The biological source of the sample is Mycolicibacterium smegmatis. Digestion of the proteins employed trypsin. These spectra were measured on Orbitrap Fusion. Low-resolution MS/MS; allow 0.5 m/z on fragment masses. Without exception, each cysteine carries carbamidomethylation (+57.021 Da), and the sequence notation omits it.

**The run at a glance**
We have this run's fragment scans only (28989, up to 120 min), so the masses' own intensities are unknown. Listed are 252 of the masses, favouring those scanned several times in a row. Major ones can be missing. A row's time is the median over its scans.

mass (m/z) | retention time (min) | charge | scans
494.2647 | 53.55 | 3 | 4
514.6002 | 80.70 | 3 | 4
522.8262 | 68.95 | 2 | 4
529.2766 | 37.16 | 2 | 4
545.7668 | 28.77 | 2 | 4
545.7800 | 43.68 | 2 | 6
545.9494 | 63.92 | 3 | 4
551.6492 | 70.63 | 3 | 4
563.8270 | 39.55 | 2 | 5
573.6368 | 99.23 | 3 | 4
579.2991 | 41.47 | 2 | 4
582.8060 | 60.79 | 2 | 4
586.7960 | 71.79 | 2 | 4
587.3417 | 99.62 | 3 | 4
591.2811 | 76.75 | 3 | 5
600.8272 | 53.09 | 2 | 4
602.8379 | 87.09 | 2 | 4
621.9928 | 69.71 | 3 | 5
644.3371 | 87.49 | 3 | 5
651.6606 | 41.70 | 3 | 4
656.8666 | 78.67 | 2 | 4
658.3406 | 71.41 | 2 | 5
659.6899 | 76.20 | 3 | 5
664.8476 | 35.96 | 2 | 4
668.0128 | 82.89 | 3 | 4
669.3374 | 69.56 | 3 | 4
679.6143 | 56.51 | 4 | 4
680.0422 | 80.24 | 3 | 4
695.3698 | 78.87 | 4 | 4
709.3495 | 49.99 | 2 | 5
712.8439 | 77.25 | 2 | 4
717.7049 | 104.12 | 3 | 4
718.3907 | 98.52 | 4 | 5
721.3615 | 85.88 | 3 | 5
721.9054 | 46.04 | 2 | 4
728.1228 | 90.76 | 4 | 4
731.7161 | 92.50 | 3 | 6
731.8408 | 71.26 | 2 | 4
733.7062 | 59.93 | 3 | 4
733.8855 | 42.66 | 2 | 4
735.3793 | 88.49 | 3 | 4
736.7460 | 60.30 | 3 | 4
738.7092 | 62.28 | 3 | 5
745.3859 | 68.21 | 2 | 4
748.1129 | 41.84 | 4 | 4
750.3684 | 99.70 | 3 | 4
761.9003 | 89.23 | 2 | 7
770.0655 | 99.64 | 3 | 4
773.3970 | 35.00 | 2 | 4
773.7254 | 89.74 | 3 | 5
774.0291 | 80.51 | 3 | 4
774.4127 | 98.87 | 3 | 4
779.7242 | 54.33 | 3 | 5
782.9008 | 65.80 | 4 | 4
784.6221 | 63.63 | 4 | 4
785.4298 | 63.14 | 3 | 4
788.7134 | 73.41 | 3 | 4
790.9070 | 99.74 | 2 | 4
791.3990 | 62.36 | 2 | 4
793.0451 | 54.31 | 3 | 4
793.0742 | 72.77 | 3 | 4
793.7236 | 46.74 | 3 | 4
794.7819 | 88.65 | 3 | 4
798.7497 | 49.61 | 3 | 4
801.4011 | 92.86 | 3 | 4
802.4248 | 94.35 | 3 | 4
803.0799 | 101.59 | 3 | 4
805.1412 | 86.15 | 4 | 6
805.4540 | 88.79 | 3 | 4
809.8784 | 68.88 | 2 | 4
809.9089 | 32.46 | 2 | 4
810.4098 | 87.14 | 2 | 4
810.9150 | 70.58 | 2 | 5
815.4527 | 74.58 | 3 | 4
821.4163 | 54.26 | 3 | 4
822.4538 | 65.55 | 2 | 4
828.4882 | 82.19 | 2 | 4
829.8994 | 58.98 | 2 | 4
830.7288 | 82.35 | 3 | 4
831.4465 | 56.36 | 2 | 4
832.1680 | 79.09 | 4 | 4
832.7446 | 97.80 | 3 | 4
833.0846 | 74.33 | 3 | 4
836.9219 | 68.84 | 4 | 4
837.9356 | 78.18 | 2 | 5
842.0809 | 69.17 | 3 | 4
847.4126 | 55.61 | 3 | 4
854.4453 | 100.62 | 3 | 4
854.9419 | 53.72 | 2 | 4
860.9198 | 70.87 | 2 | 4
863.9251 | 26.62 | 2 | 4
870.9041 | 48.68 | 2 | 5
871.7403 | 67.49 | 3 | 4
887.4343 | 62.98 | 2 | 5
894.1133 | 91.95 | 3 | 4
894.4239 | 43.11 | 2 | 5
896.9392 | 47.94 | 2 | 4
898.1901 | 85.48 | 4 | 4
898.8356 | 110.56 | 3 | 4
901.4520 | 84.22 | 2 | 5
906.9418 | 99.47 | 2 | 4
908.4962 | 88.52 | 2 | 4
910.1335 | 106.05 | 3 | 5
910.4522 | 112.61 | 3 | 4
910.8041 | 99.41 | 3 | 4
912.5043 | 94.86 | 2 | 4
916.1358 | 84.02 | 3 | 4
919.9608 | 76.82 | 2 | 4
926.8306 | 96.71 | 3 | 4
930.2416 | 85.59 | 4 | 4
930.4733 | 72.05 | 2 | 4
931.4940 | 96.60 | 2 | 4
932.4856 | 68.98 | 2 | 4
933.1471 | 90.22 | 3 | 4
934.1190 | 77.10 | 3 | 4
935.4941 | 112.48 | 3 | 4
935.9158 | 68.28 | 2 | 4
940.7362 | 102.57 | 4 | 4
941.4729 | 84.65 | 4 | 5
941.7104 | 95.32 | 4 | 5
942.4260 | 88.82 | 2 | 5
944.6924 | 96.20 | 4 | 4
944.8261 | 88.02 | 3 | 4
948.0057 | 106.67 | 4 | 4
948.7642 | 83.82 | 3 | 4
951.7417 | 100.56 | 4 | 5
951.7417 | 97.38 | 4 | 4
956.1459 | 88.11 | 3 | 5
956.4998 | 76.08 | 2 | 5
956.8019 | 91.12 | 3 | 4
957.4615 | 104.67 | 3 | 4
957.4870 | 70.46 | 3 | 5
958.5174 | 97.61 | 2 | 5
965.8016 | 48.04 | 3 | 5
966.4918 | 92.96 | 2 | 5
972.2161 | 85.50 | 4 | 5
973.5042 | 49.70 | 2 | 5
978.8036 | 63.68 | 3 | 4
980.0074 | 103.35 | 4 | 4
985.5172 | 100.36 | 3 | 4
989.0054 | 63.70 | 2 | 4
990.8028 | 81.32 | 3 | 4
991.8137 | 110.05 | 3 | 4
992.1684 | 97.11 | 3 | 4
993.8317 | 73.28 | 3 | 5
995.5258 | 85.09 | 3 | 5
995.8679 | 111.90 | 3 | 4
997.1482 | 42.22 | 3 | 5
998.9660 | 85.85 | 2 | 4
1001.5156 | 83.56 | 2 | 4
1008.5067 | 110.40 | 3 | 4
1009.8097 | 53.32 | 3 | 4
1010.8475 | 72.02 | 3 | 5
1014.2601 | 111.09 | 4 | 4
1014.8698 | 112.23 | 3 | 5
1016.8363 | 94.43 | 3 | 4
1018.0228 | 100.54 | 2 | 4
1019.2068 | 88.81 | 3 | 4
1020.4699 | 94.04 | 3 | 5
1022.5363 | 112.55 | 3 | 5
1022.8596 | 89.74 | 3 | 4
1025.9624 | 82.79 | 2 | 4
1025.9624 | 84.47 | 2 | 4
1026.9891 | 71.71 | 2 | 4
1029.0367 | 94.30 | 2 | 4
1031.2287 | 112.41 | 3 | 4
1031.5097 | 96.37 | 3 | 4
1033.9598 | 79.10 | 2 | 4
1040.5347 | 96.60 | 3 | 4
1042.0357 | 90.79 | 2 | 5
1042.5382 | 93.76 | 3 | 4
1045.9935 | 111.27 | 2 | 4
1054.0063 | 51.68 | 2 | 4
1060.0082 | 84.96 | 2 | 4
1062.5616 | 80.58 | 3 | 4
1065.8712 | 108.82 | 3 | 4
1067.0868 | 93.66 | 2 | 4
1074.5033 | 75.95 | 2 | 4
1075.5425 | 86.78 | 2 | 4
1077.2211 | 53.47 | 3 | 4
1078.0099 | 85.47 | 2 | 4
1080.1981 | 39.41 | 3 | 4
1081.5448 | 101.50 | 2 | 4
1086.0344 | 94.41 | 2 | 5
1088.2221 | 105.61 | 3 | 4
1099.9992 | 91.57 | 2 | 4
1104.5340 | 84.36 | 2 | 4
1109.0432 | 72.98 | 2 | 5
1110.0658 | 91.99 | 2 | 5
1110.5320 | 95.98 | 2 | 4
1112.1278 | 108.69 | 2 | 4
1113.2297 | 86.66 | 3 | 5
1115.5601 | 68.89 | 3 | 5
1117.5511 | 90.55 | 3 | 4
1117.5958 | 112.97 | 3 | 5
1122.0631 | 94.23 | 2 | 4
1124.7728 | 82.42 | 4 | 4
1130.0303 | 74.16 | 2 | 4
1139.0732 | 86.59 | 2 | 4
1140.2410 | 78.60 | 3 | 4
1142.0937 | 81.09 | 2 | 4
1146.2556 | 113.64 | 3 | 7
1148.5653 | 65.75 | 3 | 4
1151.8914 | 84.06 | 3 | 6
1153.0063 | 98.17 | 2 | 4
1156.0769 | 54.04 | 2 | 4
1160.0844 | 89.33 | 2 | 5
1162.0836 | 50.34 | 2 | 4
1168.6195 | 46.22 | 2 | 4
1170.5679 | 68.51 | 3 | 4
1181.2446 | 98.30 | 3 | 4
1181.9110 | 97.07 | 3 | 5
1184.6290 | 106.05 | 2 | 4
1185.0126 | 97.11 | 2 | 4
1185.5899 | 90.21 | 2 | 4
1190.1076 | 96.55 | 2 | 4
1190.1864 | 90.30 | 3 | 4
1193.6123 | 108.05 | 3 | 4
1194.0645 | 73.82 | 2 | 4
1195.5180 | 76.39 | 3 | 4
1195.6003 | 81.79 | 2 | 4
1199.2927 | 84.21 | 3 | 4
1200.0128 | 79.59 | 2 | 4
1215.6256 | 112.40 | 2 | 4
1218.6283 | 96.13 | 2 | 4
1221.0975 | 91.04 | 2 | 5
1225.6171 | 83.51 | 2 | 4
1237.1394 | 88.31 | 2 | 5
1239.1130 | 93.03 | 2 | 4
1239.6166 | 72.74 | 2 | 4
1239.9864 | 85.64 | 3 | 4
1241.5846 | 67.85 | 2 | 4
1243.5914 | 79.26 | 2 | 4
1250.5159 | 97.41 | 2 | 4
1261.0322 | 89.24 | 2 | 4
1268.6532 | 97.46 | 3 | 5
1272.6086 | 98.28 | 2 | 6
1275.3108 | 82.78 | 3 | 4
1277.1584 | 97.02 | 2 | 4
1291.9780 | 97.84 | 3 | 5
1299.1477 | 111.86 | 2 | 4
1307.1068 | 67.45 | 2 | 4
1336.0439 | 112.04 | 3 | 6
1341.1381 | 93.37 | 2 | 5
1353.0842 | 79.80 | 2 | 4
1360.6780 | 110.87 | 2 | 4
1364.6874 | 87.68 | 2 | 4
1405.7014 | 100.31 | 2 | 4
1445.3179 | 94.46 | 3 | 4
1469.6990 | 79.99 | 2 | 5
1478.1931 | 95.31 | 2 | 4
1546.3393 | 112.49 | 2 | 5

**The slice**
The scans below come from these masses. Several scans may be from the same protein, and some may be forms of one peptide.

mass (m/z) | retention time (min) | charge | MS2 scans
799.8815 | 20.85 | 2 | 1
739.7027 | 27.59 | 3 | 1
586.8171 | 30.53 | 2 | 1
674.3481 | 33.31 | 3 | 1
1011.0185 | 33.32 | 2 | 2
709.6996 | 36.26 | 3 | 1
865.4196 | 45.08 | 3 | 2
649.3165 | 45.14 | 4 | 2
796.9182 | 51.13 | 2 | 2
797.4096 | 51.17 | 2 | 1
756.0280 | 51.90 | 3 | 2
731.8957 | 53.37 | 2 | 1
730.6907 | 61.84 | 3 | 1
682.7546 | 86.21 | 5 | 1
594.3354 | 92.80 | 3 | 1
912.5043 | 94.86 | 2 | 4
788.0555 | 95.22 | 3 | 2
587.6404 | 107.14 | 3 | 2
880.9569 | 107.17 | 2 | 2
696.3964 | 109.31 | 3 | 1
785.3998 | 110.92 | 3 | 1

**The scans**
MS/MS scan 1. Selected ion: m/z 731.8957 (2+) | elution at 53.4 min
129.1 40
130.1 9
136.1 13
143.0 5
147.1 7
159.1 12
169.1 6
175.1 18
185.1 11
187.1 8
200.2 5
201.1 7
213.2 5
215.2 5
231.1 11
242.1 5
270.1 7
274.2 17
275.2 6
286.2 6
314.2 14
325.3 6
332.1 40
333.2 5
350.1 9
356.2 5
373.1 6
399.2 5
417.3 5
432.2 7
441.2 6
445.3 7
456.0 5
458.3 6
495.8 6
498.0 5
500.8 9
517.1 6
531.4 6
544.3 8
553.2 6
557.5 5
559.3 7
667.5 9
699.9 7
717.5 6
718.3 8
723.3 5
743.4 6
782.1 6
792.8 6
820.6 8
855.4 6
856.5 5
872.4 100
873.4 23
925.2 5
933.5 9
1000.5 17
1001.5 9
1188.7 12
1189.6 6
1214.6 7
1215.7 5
Peptide call: FTTIKPGPYPWR [0.99]
Fragment assignments: y1 175.1, y3 458.3, y5 718.3, y7 872.4, y8 1000.5, y8++ 500.8, y9++ 557.5, y10 1214.6, b3 350.1, y3-NH3 441.2, y7-NH3 855.4, b2-H2O 231.1, b3-H2O 332.1, b4-H2O 445.3, a7 717.5, imm(Y) 136.1, imm(W) 159.1, y7 isotope 873.4, y8 isotope 1001.5, y10 isotope 1215.7

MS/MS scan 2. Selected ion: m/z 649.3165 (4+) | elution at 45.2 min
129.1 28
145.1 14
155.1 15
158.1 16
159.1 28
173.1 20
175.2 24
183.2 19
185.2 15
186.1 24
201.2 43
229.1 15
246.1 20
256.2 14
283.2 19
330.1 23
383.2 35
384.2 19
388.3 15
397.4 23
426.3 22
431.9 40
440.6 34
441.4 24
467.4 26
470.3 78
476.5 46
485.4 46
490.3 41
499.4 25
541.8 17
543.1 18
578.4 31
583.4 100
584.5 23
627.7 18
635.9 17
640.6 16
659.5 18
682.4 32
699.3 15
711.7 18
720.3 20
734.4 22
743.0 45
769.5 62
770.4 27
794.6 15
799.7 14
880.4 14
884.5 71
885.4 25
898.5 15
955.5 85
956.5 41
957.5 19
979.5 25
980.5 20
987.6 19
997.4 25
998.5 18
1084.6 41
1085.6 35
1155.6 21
Peptide call: EAKEHSESVISGANAEADSVLSHAR [0.99]
Fragment assignments: y1 175.2, y2 246.1, y3 383.2, y4 470.3, y5 583.4, y6 682.4, y7 769.5, y8 884.5, y9 955.5, y10 1084.6, y11 1155.6, y11++ 578.4, y14++ 699.3, y15++ 743.0, y16++ 799.7, b2 201.2, b8 898.5, b9 997.4, b9++ 499.4, b12++ 627.7, b14++ 720.3, y2-NH3 229.1, b8-H2O 880.4, b9-H2O 979.5, a2 173.1, y5 isotope 584.5, y7 isotope 770.4, y8 isotope 885.4, y9 isotope 956.5, b9 isotope 998.5, y10 isotope 1085.6

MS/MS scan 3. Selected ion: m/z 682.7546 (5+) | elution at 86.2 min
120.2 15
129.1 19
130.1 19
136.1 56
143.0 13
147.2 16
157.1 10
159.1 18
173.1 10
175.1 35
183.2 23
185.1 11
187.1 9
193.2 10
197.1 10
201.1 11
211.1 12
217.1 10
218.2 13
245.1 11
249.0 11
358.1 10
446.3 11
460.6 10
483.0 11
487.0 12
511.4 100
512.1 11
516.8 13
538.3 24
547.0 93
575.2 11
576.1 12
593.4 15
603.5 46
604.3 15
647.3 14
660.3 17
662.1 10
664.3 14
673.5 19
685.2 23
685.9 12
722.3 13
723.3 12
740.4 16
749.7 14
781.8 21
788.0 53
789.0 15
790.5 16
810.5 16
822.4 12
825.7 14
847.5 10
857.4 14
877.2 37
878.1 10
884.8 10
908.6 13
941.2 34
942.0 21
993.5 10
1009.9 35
Peptide call: TGGFTEFVPLPFVHQSSPLYLAGGSRPGPTHR [0.99]
Fragment assignments: y1 175.1, y6 664.3, y9++ 483.0, y10++ 511.4, y11++ 547.0, y12++ 603.5, y13++ 685.2, y17++ 877.2, y18++ 941.2, y19++ 1009.9, y22+++ 788.0, b2 159.1, b6 593.4, b7 740.4, b5-H2O 446.3, b6-H2O 575.2, b7-H2O 722.3, imm(F) 120.2, imm(Y) 136.1

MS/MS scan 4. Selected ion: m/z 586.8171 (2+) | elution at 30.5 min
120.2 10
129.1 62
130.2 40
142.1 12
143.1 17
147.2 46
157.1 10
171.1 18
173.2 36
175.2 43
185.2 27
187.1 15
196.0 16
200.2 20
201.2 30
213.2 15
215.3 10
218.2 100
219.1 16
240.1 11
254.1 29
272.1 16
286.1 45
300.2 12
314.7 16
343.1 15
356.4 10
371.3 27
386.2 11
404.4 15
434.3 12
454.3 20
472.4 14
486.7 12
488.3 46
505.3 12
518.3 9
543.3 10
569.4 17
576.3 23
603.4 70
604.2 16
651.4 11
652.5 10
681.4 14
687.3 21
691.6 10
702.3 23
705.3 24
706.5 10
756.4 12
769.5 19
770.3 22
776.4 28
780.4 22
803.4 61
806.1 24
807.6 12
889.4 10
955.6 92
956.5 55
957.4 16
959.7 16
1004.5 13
Peptide call: AEADRLLADAK [0.99]
Fragment assignments: y1 147.2, y2 218.2, y4 404.4, b2 201.2, b3 272.1, b5 543.3, b7 769.5, b9 955.6, y1-H2O 129.1, y2-H2O 200.2, y4-H2O 386.2, b3-H2O 254.1, a2 173.2, b9 isotope 956.5

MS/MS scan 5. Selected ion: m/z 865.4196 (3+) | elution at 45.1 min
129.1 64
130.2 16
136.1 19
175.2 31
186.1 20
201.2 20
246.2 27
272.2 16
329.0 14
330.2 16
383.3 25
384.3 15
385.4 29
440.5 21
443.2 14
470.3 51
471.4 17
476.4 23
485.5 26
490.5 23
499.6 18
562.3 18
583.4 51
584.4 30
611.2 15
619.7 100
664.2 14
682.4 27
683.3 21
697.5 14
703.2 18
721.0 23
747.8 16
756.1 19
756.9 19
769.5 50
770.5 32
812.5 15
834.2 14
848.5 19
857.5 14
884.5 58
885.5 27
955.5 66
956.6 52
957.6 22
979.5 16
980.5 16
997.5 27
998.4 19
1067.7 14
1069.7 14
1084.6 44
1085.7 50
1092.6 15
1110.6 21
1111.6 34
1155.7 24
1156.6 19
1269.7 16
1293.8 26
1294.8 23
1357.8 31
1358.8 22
Same neutral mass as scan 2, in a different charge state and at about the same time. The peaks in common include that scan's y3, y4, y5, y7, y8, y9, y10 and y11.
Peptide call: EAKEHSESVISGANAEADSVLSHAR [0.99]
Fragment assignments: y1 175.2, y2 246.2, y3 383.3, y4 470.3, y5 583.4, y7 769.5, y7++ 385.4, y8 884.5, y9 955.5, y10 1084.6, y11 1155.7, y12 1269.7, b2 201.2, b9 997.5, b9++ 499.6, b10 1110.6, b15++ 756.1, b9-H2O 979.5, b10-H2O 1092.6, b6 or y6 682.4, y4 isotope 471.4, y7 isotope 770.5, y8 isotope 885.5, b9 isotope 998.4, y11 isotope 1156.6

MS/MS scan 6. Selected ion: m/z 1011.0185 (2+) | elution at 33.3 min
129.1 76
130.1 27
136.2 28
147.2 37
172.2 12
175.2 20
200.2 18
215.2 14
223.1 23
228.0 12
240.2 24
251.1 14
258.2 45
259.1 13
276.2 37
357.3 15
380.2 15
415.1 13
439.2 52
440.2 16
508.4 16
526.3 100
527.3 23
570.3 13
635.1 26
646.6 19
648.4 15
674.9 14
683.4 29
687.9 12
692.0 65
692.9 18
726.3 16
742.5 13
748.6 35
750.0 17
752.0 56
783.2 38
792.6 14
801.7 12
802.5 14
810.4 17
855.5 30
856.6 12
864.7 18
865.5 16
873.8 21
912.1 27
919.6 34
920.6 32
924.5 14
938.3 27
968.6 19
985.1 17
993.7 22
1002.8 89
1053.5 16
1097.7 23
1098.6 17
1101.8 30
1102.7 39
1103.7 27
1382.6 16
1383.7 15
Peptide call: AKAEADRLIENGNISYEK [0.99]
Fragment assignments: y1 147.2, y2 276.2, y3 439.2, y4 526.3, y7 810.4, y8 924.5, y9 1053.5, b2 200.2, b7 742.5, b8 855.5, b9 968.6, b10 1097.7, b12++ 635.1, b13 1382.6, b13++ 692.0, b14++ 748.6, y1-H2O 129.1, y2-H2O 258.2, a2 172.2, imm(Y) 136.2, y3 isotope 440.2, y4 isotope 527.3, b8 isotope 856.6, b10 isotope 1098.6, b13 isotope 1383.7

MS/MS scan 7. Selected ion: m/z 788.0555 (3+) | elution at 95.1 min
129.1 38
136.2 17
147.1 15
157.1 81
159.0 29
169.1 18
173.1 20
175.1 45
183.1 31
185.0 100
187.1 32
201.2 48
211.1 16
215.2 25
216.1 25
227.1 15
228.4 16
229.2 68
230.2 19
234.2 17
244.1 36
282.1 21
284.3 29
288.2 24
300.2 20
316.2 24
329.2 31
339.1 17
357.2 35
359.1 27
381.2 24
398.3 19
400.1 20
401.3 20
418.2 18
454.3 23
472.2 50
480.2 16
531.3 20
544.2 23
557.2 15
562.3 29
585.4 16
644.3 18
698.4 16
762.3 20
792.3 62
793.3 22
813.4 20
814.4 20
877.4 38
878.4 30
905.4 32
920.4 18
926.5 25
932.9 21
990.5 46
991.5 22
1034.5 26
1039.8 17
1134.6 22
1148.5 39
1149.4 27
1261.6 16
Peptide call: ALVSQSDISAEINEITESYHR [0.99]
Fragment assignments: y1 175.1, y4 562.3, y6 792.3, y7 905.4, y8 1034.5, y9 1148.5, y10 1261.6, y16++ 932.9, b2 185.0, b8 814.4, a2 or y1-H2O 157.1, imm(Y) 136.2, y6 isotope 793.3, y9 isotope 1149.4

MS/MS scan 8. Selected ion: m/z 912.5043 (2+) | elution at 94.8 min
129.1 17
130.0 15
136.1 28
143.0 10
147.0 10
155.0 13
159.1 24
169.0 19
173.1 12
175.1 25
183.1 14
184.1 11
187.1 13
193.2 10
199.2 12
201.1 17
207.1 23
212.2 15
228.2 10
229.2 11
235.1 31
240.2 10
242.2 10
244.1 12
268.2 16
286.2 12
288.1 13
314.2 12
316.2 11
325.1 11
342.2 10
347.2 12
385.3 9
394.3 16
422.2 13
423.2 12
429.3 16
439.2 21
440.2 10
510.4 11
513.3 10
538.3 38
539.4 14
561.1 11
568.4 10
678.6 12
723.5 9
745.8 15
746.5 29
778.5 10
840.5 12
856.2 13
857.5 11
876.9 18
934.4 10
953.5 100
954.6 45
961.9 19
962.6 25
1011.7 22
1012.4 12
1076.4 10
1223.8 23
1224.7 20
Peptide call: YAVPGLGNVPLETGPLAR [0.90]
Fragment assignments: y1 175.1, y5 513.3, y9 953.5, y12 1223.8, b2 235.1, y2-H2O 228.2, y2-NH3 229.2, y3-NH3 342.2, y4-NH3 439.2, b3-H2O 316.2, a2 207.1, y9 isotope 954.6, y12 isotope 1224.7

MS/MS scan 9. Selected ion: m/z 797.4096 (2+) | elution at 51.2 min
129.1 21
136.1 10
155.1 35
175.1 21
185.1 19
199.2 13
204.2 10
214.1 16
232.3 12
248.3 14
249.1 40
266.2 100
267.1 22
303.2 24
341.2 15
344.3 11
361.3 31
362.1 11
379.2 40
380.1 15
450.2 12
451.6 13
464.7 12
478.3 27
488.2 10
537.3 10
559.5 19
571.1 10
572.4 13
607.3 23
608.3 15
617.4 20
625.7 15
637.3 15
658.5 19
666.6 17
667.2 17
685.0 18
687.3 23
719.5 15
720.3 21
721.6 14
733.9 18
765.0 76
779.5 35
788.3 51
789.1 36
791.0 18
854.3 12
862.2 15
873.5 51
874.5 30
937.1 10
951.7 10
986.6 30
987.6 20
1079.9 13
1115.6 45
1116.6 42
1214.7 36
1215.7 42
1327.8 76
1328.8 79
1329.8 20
Peptide call: HQLVEIWQ(+0.98)ANAAGR [0.60] or HQLVEIWQANAAGR picked at isotope +1 [0.10]
The extra dalton could be deamidation or an isotope peak.
Fragment assignments for the first candidate: y1 175.1, y2 232.3, y3 303.2, y5 488.2, y6 559.5, y8 874.5, y10 1116.6, y11 1215.7, y12 1328.8, b2 266.2, b3 379.2, b4 478.3, b5 607.3, y2-H2O 214.1, b2-NH3 249.1, b3-H2O 361.3, a4 450.2, precursor-H2O++ 788.3, b3-H2O isotope 362.1, b3 isotope 380.1, y12 isotope 1329.8

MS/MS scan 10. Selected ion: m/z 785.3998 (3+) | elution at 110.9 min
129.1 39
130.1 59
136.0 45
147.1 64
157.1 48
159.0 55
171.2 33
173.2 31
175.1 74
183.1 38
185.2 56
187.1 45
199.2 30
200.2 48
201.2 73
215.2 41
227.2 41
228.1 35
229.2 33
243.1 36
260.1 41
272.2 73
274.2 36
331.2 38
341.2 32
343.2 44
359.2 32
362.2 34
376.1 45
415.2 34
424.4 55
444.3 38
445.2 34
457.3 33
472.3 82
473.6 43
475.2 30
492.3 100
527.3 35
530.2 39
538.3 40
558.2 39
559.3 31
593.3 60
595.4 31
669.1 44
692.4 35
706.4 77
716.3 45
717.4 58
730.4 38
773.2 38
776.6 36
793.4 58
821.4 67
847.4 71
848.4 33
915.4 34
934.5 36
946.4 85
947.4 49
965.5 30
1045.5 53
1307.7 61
Peptide call: RGEEPFMVVFDLLDLTPYGR [0.99]
Fragment assignments: y1 175.1, y4 492.3, y5 593.3, y6 706.4, y7 821.4, y8 934.5, b3 343.2, b4 472.3, b6 716.3, b7 847.4, b7++ 424.4, b8 946.4, b9 1045.5, b11 1307.7, y1-H2O 157.1, a1 129.1, imm(Y) 136.0, b7 isotope 848.4, b8 isotope 947.4

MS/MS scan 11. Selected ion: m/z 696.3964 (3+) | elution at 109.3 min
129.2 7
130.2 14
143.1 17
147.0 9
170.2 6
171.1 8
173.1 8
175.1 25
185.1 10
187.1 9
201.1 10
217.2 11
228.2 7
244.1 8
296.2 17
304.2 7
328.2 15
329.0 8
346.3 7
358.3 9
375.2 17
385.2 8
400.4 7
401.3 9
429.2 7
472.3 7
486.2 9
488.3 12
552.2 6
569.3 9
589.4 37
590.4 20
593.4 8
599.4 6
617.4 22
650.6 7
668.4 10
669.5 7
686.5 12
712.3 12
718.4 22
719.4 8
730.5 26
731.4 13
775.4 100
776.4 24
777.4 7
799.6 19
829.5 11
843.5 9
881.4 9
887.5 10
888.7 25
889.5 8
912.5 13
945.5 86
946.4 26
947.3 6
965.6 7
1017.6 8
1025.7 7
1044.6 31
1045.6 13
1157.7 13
Peptide call: LSIPFTTGLLVGIGETLAER [0.99]
Fragment assignments: y1 175.1, y2 304.2, y3 375.2, y4 488.3, y5 589.4, y6 718.4, y7 775.4, y9 945.5, y10 1044.6, y11 1157.7, y17++ 887.5, b2 201.1, y3-NH3 358.3, b3-H2O 296.2, b8-H2O 799.6, b9-H2O 912.5, b10-H2O 1025.7, a2 173.1, y6 isotope 719.4, y7 isotope 776.4, y9 isotope 946.4, y10 isotope 1045.6

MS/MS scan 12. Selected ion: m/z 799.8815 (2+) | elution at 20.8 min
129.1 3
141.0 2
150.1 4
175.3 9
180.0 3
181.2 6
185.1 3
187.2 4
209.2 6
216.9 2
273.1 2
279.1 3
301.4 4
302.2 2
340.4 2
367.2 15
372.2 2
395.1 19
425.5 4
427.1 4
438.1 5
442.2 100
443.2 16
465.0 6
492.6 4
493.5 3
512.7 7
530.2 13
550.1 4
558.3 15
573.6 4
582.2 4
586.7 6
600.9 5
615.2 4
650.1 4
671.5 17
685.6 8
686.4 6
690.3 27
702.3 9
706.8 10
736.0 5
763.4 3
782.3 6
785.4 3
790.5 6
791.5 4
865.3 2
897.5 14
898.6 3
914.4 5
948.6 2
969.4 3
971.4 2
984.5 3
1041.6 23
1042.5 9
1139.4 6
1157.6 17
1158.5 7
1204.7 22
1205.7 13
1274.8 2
Peptide call: GEAHYGSPDKDPAVR [0.99]
Fragment assignments: y1 175.3, y4 442.2, y6 685.6, y8 897.5, y9 984.5, y10 1041.6, y11 1204.7, y12++ 671.5, y13++ 706.8, b2 187.2, b4 395.1, b5 558.3, b6 615.2, b7 702.3, b9 914.4, b11 1157.6, b11-H2O 1139.4, a4 367.2, a5 530.2, y4 isotope 443.2, y8 isotope 898.6, b11 isotope 1158.5, y11 isotope 1205.7

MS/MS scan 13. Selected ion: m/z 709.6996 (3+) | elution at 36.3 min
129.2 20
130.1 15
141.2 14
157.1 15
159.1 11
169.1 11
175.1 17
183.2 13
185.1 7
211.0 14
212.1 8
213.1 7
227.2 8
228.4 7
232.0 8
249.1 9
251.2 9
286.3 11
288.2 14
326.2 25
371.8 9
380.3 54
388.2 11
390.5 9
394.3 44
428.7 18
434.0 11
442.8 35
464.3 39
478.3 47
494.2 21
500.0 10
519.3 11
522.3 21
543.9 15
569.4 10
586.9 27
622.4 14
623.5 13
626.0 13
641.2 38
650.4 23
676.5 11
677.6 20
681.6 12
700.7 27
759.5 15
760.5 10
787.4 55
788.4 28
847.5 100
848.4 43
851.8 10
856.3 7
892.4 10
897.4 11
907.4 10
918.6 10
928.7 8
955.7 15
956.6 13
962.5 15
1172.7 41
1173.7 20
Peptide call: HLRDQHPAPLDPNFTGVGR [0.99]
Fragment assignments: y1 175.1, y2 232.0, y4 388.2, y8 847.5, y9 962.5, y11 1172.7, y11++ 586.9, b2 251.2, b4 522.3, b5 650.4, b6 787.4, b6++ 394.3, b7++ 442.8, b8 955.7, b8++ 478.3, b11++ 641.2, a6 759.5, y12++ or a5 622.4, b6 isotope 788.4, y8 isotope 848.4, y11 isotope 1173.7

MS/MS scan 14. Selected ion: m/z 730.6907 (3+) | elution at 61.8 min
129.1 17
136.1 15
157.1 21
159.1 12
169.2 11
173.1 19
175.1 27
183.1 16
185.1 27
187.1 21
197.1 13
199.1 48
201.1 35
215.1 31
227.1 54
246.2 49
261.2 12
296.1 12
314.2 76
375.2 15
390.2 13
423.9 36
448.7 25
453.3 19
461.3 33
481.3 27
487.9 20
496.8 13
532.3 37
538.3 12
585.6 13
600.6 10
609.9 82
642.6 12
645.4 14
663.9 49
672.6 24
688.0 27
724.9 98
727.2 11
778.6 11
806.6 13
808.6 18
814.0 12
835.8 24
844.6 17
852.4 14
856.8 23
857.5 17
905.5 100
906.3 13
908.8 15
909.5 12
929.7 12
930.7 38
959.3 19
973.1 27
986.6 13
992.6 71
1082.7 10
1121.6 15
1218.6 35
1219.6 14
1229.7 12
Peptide call: EALFTLGDRPEDRWEEAR [0.90]
Fragment assignments: y1 175.1, y2 246.2, y3 375.2, y6++ 423.9, y10+++ 448.7, y17+++ 688.0, b2 201.1, b3 314.2, b4 461.3, b11 1229.7, b16++ 973.1, y1-H2O 157.1, b2-H2O 183.1, b3-H2O 296.1, a2 173.1, precursor-H2O+++ 724.9, imm(W) 159.1

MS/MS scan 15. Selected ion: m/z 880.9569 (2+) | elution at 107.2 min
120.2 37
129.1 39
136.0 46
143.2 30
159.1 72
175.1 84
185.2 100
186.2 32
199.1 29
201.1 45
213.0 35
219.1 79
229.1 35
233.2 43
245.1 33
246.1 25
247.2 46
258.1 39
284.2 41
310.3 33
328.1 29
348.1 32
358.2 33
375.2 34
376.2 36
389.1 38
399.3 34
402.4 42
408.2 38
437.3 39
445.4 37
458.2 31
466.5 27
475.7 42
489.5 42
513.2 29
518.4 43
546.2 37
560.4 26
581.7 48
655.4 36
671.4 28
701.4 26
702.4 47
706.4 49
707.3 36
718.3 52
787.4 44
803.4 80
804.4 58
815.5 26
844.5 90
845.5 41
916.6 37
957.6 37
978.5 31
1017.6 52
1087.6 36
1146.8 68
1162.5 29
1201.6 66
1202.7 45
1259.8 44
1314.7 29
Peptide call: VFEALDELGAIVEEAR [0.99]
Fragment assignments: y1 175.1, y3 375.2, y7 787.4, y8 844.5, y9 957.6, y11 1201.6, y12 1314.7, b2 247.2, b3 376.2, b5 560.4, a2 219.1, a3 348.1, imm(F) 120.2, y8 isotope 845.5, y11 isotope 1202.7

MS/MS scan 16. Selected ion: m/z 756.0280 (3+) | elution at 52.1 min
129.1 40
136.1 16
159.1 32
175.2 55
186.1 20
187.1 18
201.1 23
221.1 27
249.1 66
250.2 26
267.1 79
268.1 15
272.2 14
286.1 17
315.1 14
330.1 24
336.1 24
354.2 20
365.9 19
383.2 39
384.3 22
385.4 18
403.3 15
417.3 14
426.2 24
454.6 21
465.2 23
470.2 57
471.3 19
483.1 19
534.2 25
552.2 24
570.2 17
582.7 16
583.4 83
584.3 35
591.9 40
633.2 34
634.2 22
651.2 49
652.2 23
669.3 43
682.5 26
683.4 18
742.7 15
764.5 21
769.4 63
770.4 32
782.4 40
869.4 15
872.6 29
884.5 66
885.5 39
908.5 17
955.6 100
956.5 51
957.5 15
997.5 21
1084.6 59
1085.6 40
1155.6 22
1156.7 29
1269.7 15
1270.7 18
Against scan 2, the neutral mass is about 328.17 Da lighter. Recurring here: that scan's y4, y5, y6, y7, y8, y9, y10 and y11. Moved by the same mass: scan 2's b8 to 570.2 (b5 here), b9 to 669.3 (b6 here).
Peptide call: EHSESVISGANAEADSVLSHAR [0.99]
Fragment assignments: y1 175.2, y3 383.2, y4 470.2, y5 583.4, y6 682.5, y7 769.4, y8 884.5, y9 955.6, y10 1084.6, y11 1155.6, y12 1269.7, b2 267.1, b3 354.2, b4 483.1, b5 570.2, b6 669.3, b7 782.4, b8 869.4, b10 997.5, b12++ 591.9, b2-H2O 249.1, b3-H2O 336.1, b4-H2O 465.2, b5-H2O 552.2, b6-H2O 651.2, b9-H2O 908.5, y4 isotope 471.3, y5 isotope 584.3, b6-H2O isotope 652.2, y7 isotope 770.4, y8 isotope 885.5, y9 isotope 956.5, y10 isotope 1085.6

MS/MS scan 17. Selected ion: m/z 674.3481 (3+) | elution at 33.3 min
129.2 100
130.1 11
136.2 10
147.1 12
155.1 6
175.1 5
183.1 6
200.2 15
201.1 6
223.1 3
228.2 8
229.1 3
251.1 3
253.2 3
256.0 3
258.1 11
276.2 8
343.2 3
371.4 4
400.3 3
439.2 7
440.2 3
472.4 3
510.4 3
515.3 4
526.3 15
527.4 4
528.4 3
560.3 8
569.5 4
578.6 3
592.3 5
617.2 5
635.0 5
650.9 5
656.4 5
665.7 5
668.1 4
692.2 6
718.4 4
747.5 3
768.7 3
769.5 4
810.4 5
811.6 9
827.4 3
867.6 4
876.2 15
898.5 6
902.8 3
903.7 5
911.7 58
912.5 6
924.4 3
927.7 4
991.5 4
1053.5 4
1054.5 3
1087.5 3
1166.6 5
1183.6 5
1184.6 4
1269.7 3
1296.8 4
Same neutral mass as scan 6, in a different charge state and at about the same time. The peaks in common include scan 6's b2, b12++, y1, y2, y3, y4, y7 and y9.
Peptide call: AKAEADRLIENGNISYEK [0.99]
Fragment assignments: y1 147.1, y2 276.2, y3 439.2, y4 526.3, y7 810.4, y9 1053.5, y10 1166.6, y12++ 718.4, y14++ 811.6, y15++ 876.2, y16++ 911.7, b2 200.2, b4 400.3, b12++ 635.0, y1-H2O 129.2, y2-H2O 258.1, b3-H2O 253.2, y9 isotope 1054.5

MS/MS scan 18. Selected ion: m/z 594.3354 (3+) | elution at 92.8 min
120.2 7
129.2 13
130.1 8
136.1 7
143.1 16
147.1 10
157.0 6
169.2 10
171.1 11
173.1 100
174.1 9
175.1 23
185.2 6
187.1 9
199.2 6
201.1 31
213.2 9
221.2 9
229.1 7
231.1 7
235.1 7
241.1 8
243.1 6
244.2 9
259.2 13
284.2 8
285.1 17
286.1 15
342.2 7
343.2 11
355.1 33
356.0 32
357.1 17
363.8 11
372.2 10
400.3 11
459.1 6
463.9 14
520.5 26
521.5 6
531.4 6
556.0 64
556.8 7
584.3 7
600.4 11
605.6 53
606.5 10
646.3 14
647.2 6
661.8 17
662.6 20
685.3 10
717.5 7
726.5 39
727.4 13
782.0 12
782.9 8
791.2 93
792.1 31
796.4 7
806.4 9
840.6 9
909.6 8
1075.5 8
Peptide call: TVEELVAIAEGIGRPAR [0.99]
Fragment assignments: y1 175.1, y3 343.2, y7++ 363.8, y10++ 520.5, y11++ 556.0, y12++ 605.6, y13++ 661.8, y15++ 791.2, y16++ 840.6, b2 201.1, b4 459.1, y1-H2O 157.0, y2-NH3 229.1, y14-H2O++ 717.5, y15-H2O++ 782.0, a2 173.1, y9++ or b9++ 463.9, y7 or y14++ 726.5

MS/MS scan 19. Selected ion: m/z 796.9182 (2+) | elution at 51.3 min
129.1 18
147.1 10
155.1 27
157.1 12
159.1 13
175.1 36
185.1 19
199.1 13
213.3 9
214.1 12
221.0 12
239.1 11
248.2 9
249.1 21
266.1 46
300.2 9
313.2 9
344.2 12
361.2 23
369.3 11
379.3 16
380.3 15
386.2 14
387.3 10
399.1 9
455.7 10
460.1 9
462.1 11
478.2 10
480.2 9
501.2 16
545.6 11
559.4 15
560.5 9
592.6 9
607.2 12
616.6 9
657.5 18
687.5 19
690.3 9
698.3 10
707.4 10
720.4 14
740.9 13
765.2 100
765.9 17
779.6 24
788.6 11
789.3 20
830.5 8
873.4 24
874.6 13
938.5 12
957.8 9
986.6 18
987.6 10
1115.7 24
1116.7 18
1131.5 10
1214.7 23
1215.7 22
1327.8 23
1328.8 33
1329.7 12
Peptide call: HQLVEIWQANAAGR [0.99]
Fragment assignments: y1 175.1, y6 559.4, y7 687.5, y8 873.4, y9 986.6, y10 1115.7, y11 1214.7, y12 1327.8, b2 266.1, b3 379.3, b4 478.2, b6 720.4, y1-H2O 157.1, y2-H2O 214.1, b2-H2O 248.2, b2-NH3 249.1, b3-H2O 361.2, imm(W) 159.1, y8 isotope 874.6, y9 isotope 987.6, y10 isotope 1116.7, y11 isotope 1215.7

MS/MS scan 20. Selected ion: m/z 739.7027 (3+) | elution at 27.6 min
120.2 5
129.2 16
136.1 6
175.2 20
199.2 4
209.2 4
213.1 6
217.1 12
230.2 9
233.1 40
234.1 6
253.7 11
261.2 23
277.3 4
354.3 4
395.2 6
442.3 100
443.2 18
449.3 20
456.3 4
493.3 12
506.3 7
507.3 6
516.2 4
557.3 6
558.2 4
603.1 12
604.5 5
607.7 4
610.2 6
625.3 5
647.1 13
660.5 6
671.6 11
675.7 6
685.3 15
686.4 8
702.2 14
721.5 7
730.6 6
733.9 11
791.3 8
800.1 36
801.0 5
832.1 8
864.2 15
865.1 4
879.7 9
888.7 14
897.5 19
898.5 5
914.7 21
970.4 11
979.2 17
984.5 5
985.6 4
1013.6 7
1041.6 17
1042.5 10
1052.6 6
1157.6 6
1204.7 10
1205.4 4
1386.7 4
Relative to scan 12, the neutral mass is about 618.34 Da heavier. The peaks in common include scan 12's y1, y4, y6, y8, y9, y10, y11 and y12++. Moved by the same mass: that scan's b4 to 1013.6 (b9 here).
Peptide call: LFETKGEAHYGSPDKDPAVR [0.99]
Fragment assignments: y1 175.2, y4 442.3, y5 557.3, y6 685.3, y8 897.5, y8++ 449.3, y9 984.5, y10 1041.6, y11 1204.7, y11++ 603.1, y12++ 671.6, y15++ 800.1, y16++ 864.2, y17++ 914.7, y18++ 979.2, y19++ 1052.6, y19+++ 702.2, b2 261.2, b9 1013.6, b16++ 888.7, b16-H2O++ 879.7, a2 233.1, precursor-H2O+++ 733.9, imm(F) 120.2, imm(Y) 136.1, y4 isotope 443.2, y6 isotope 686.4, y8 isotope 898.5, y10 isotope 1042.5

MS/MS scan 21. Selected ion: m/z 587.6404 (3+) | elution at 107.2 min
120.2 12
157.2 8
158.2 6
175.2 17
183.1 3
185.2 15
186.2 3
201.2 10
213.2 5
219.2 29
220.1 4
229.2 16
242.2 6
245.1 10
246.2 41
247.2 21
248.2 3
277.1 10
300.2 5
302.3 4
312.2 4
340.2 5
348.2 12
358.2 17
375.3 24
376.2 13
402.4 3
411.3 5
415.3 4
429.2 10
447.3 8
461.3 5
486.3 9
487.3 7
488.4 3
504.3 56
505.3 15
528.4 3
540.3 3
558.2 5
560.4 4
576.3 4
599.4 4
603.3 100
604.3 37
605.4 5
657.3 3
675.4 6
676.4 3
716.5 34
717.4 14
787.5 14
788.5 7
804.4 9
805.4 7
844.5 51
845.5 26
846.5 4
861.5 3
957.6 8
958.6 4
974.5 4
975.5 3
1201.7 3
Same neutral mass as scan 15, at another charge and at about the same time. Shared peaks include scan 15's b5, y1, y3, y7, y8, y9 and y11.
Peptide call: VFEALDELGAIVEEAR [0.99]
Fragment assignments: y1 175.2, y2 246.2, y3 375.3, y4 504.3, y5 603.3, y5++ 302.3, y6 716.5, y7 787.5, y8 844.5, y9 957.6, y11 1201.7, b4 447.3, b5 560.4, b6 675.4, b7 804.4, b9 974.5, y1-H2O 157.2, y4-H2O 486.3, b4-H2O 429.2, b6-H2O 657.3, a2 219.2, a3 348.2, b2-H2O or y2-NH3 229.2, b3-H2O or y3-NH3 358.2, imm(F) 120.2, y4 isotope 505.3, y5 isotope 604.3, b6 isotope 676.4, y6 isotope 717.4, y7 isotope 788.5, y8 isotope 845.5, y9 isotope 958.6

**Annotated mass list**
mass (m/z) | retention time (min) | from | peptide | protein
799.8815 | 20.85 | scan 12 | GEAHYGSPDKDPAVR | FO synthase (A0R2I4)
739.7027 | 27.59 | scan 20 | LFETKGEAHYGSPDKDPAVR | FO synthase (A0R2I4)
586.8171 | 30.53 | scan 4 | AEADRLLADAK | Cell division initiation protein (A0QV18)
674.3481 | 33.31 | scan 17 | AKAEADRLIENGNISYEK | Cell division initiation protein (A0QV18)
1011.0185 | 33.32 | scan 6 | AKAEADRLIENGNISYEK | Cell division initiation protein (A0QV18)
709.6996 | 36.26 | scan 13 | HLRDQHPAPLDPNFTGVGR | pcaH
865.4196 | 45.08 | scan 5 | EAKEHSESVISGANAEADSVLSHAR | Cell division initiation protein (A0QV18)
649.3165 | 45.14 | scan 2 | EAKEHSESVISGANAEADSVLSHAR | Cell division initiation protein (A0QV18)
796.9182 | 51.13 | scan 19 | HQLVEIWQANAAGR | pcaH
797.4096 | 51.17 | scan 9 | HQLVEIWQ(+0.98)ANAAGR (uncertain) | pcaH, if the peptide is right
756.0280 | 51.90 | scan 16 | EHSESVISGANAEADSVLSHAR | Cell division initiation protein (A0QV18)
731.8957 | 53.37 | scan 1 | FTTIKPGPYPWR | pcaH
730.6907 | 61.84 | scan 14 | EALFTLGDRPEDRWEEAR | FO synthase (A0R2I4)
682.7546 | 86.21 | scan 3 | TGGFTEFVPLPFVHQSSPLYLAGGSRPGPTHR | FO synthase (A0R2I4)
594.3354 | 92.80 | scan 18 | TVEELVAIAEGIGRPAR | FO synthase (A0R2I4)
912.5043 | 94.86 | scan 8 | YAVPGLGNVPLETGPLAR | hybC
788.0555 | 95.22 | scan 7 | ALVSQSDISAEINEITESYHR | pcaH
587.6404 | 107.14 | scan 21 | VFEALDELGAIVEEAR | Cell division initiation protein (A0QV18)
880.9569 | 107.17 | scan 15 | VFEALDELGAIVEEAR | Cell division initiation protein (A0QV18)
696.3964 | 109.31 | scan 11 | LSIPFTTGLLVGIGETLAER | FO synthase (A0R2I4)
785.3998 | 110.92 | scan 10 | RGEEPFMVVFDLLDLTPYGR | CalU12 protein (A0R229)

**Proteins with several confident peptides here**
- Scans 1, 7, 13 and 19: 4 peptides of Protocatechuate 3,4-dioxygenase, beta subunit (pcaH, A0QVK0). These scans cover residues 2-22, 105-118, 121-139 and 150-161 of its 248 residues. Scan 9 may belong here too.
- Scans 2, 4, 5, 6, 15, 16, 17 and 21: 5 peptides of Cell division initiation protein (MSMEG_2416, A0QV18). These scans cover residues 4-19, 65-100 and 143-160 of its 245 residues.
- Scans 3, 11, 12, 14, 18 and 20: 6 peptides of FO synthase (MSMEG_5126, A0R2I4). These scans cover residues 159-176, 239-258, 268-287, 751-782 and 847-863 of its 874 residues.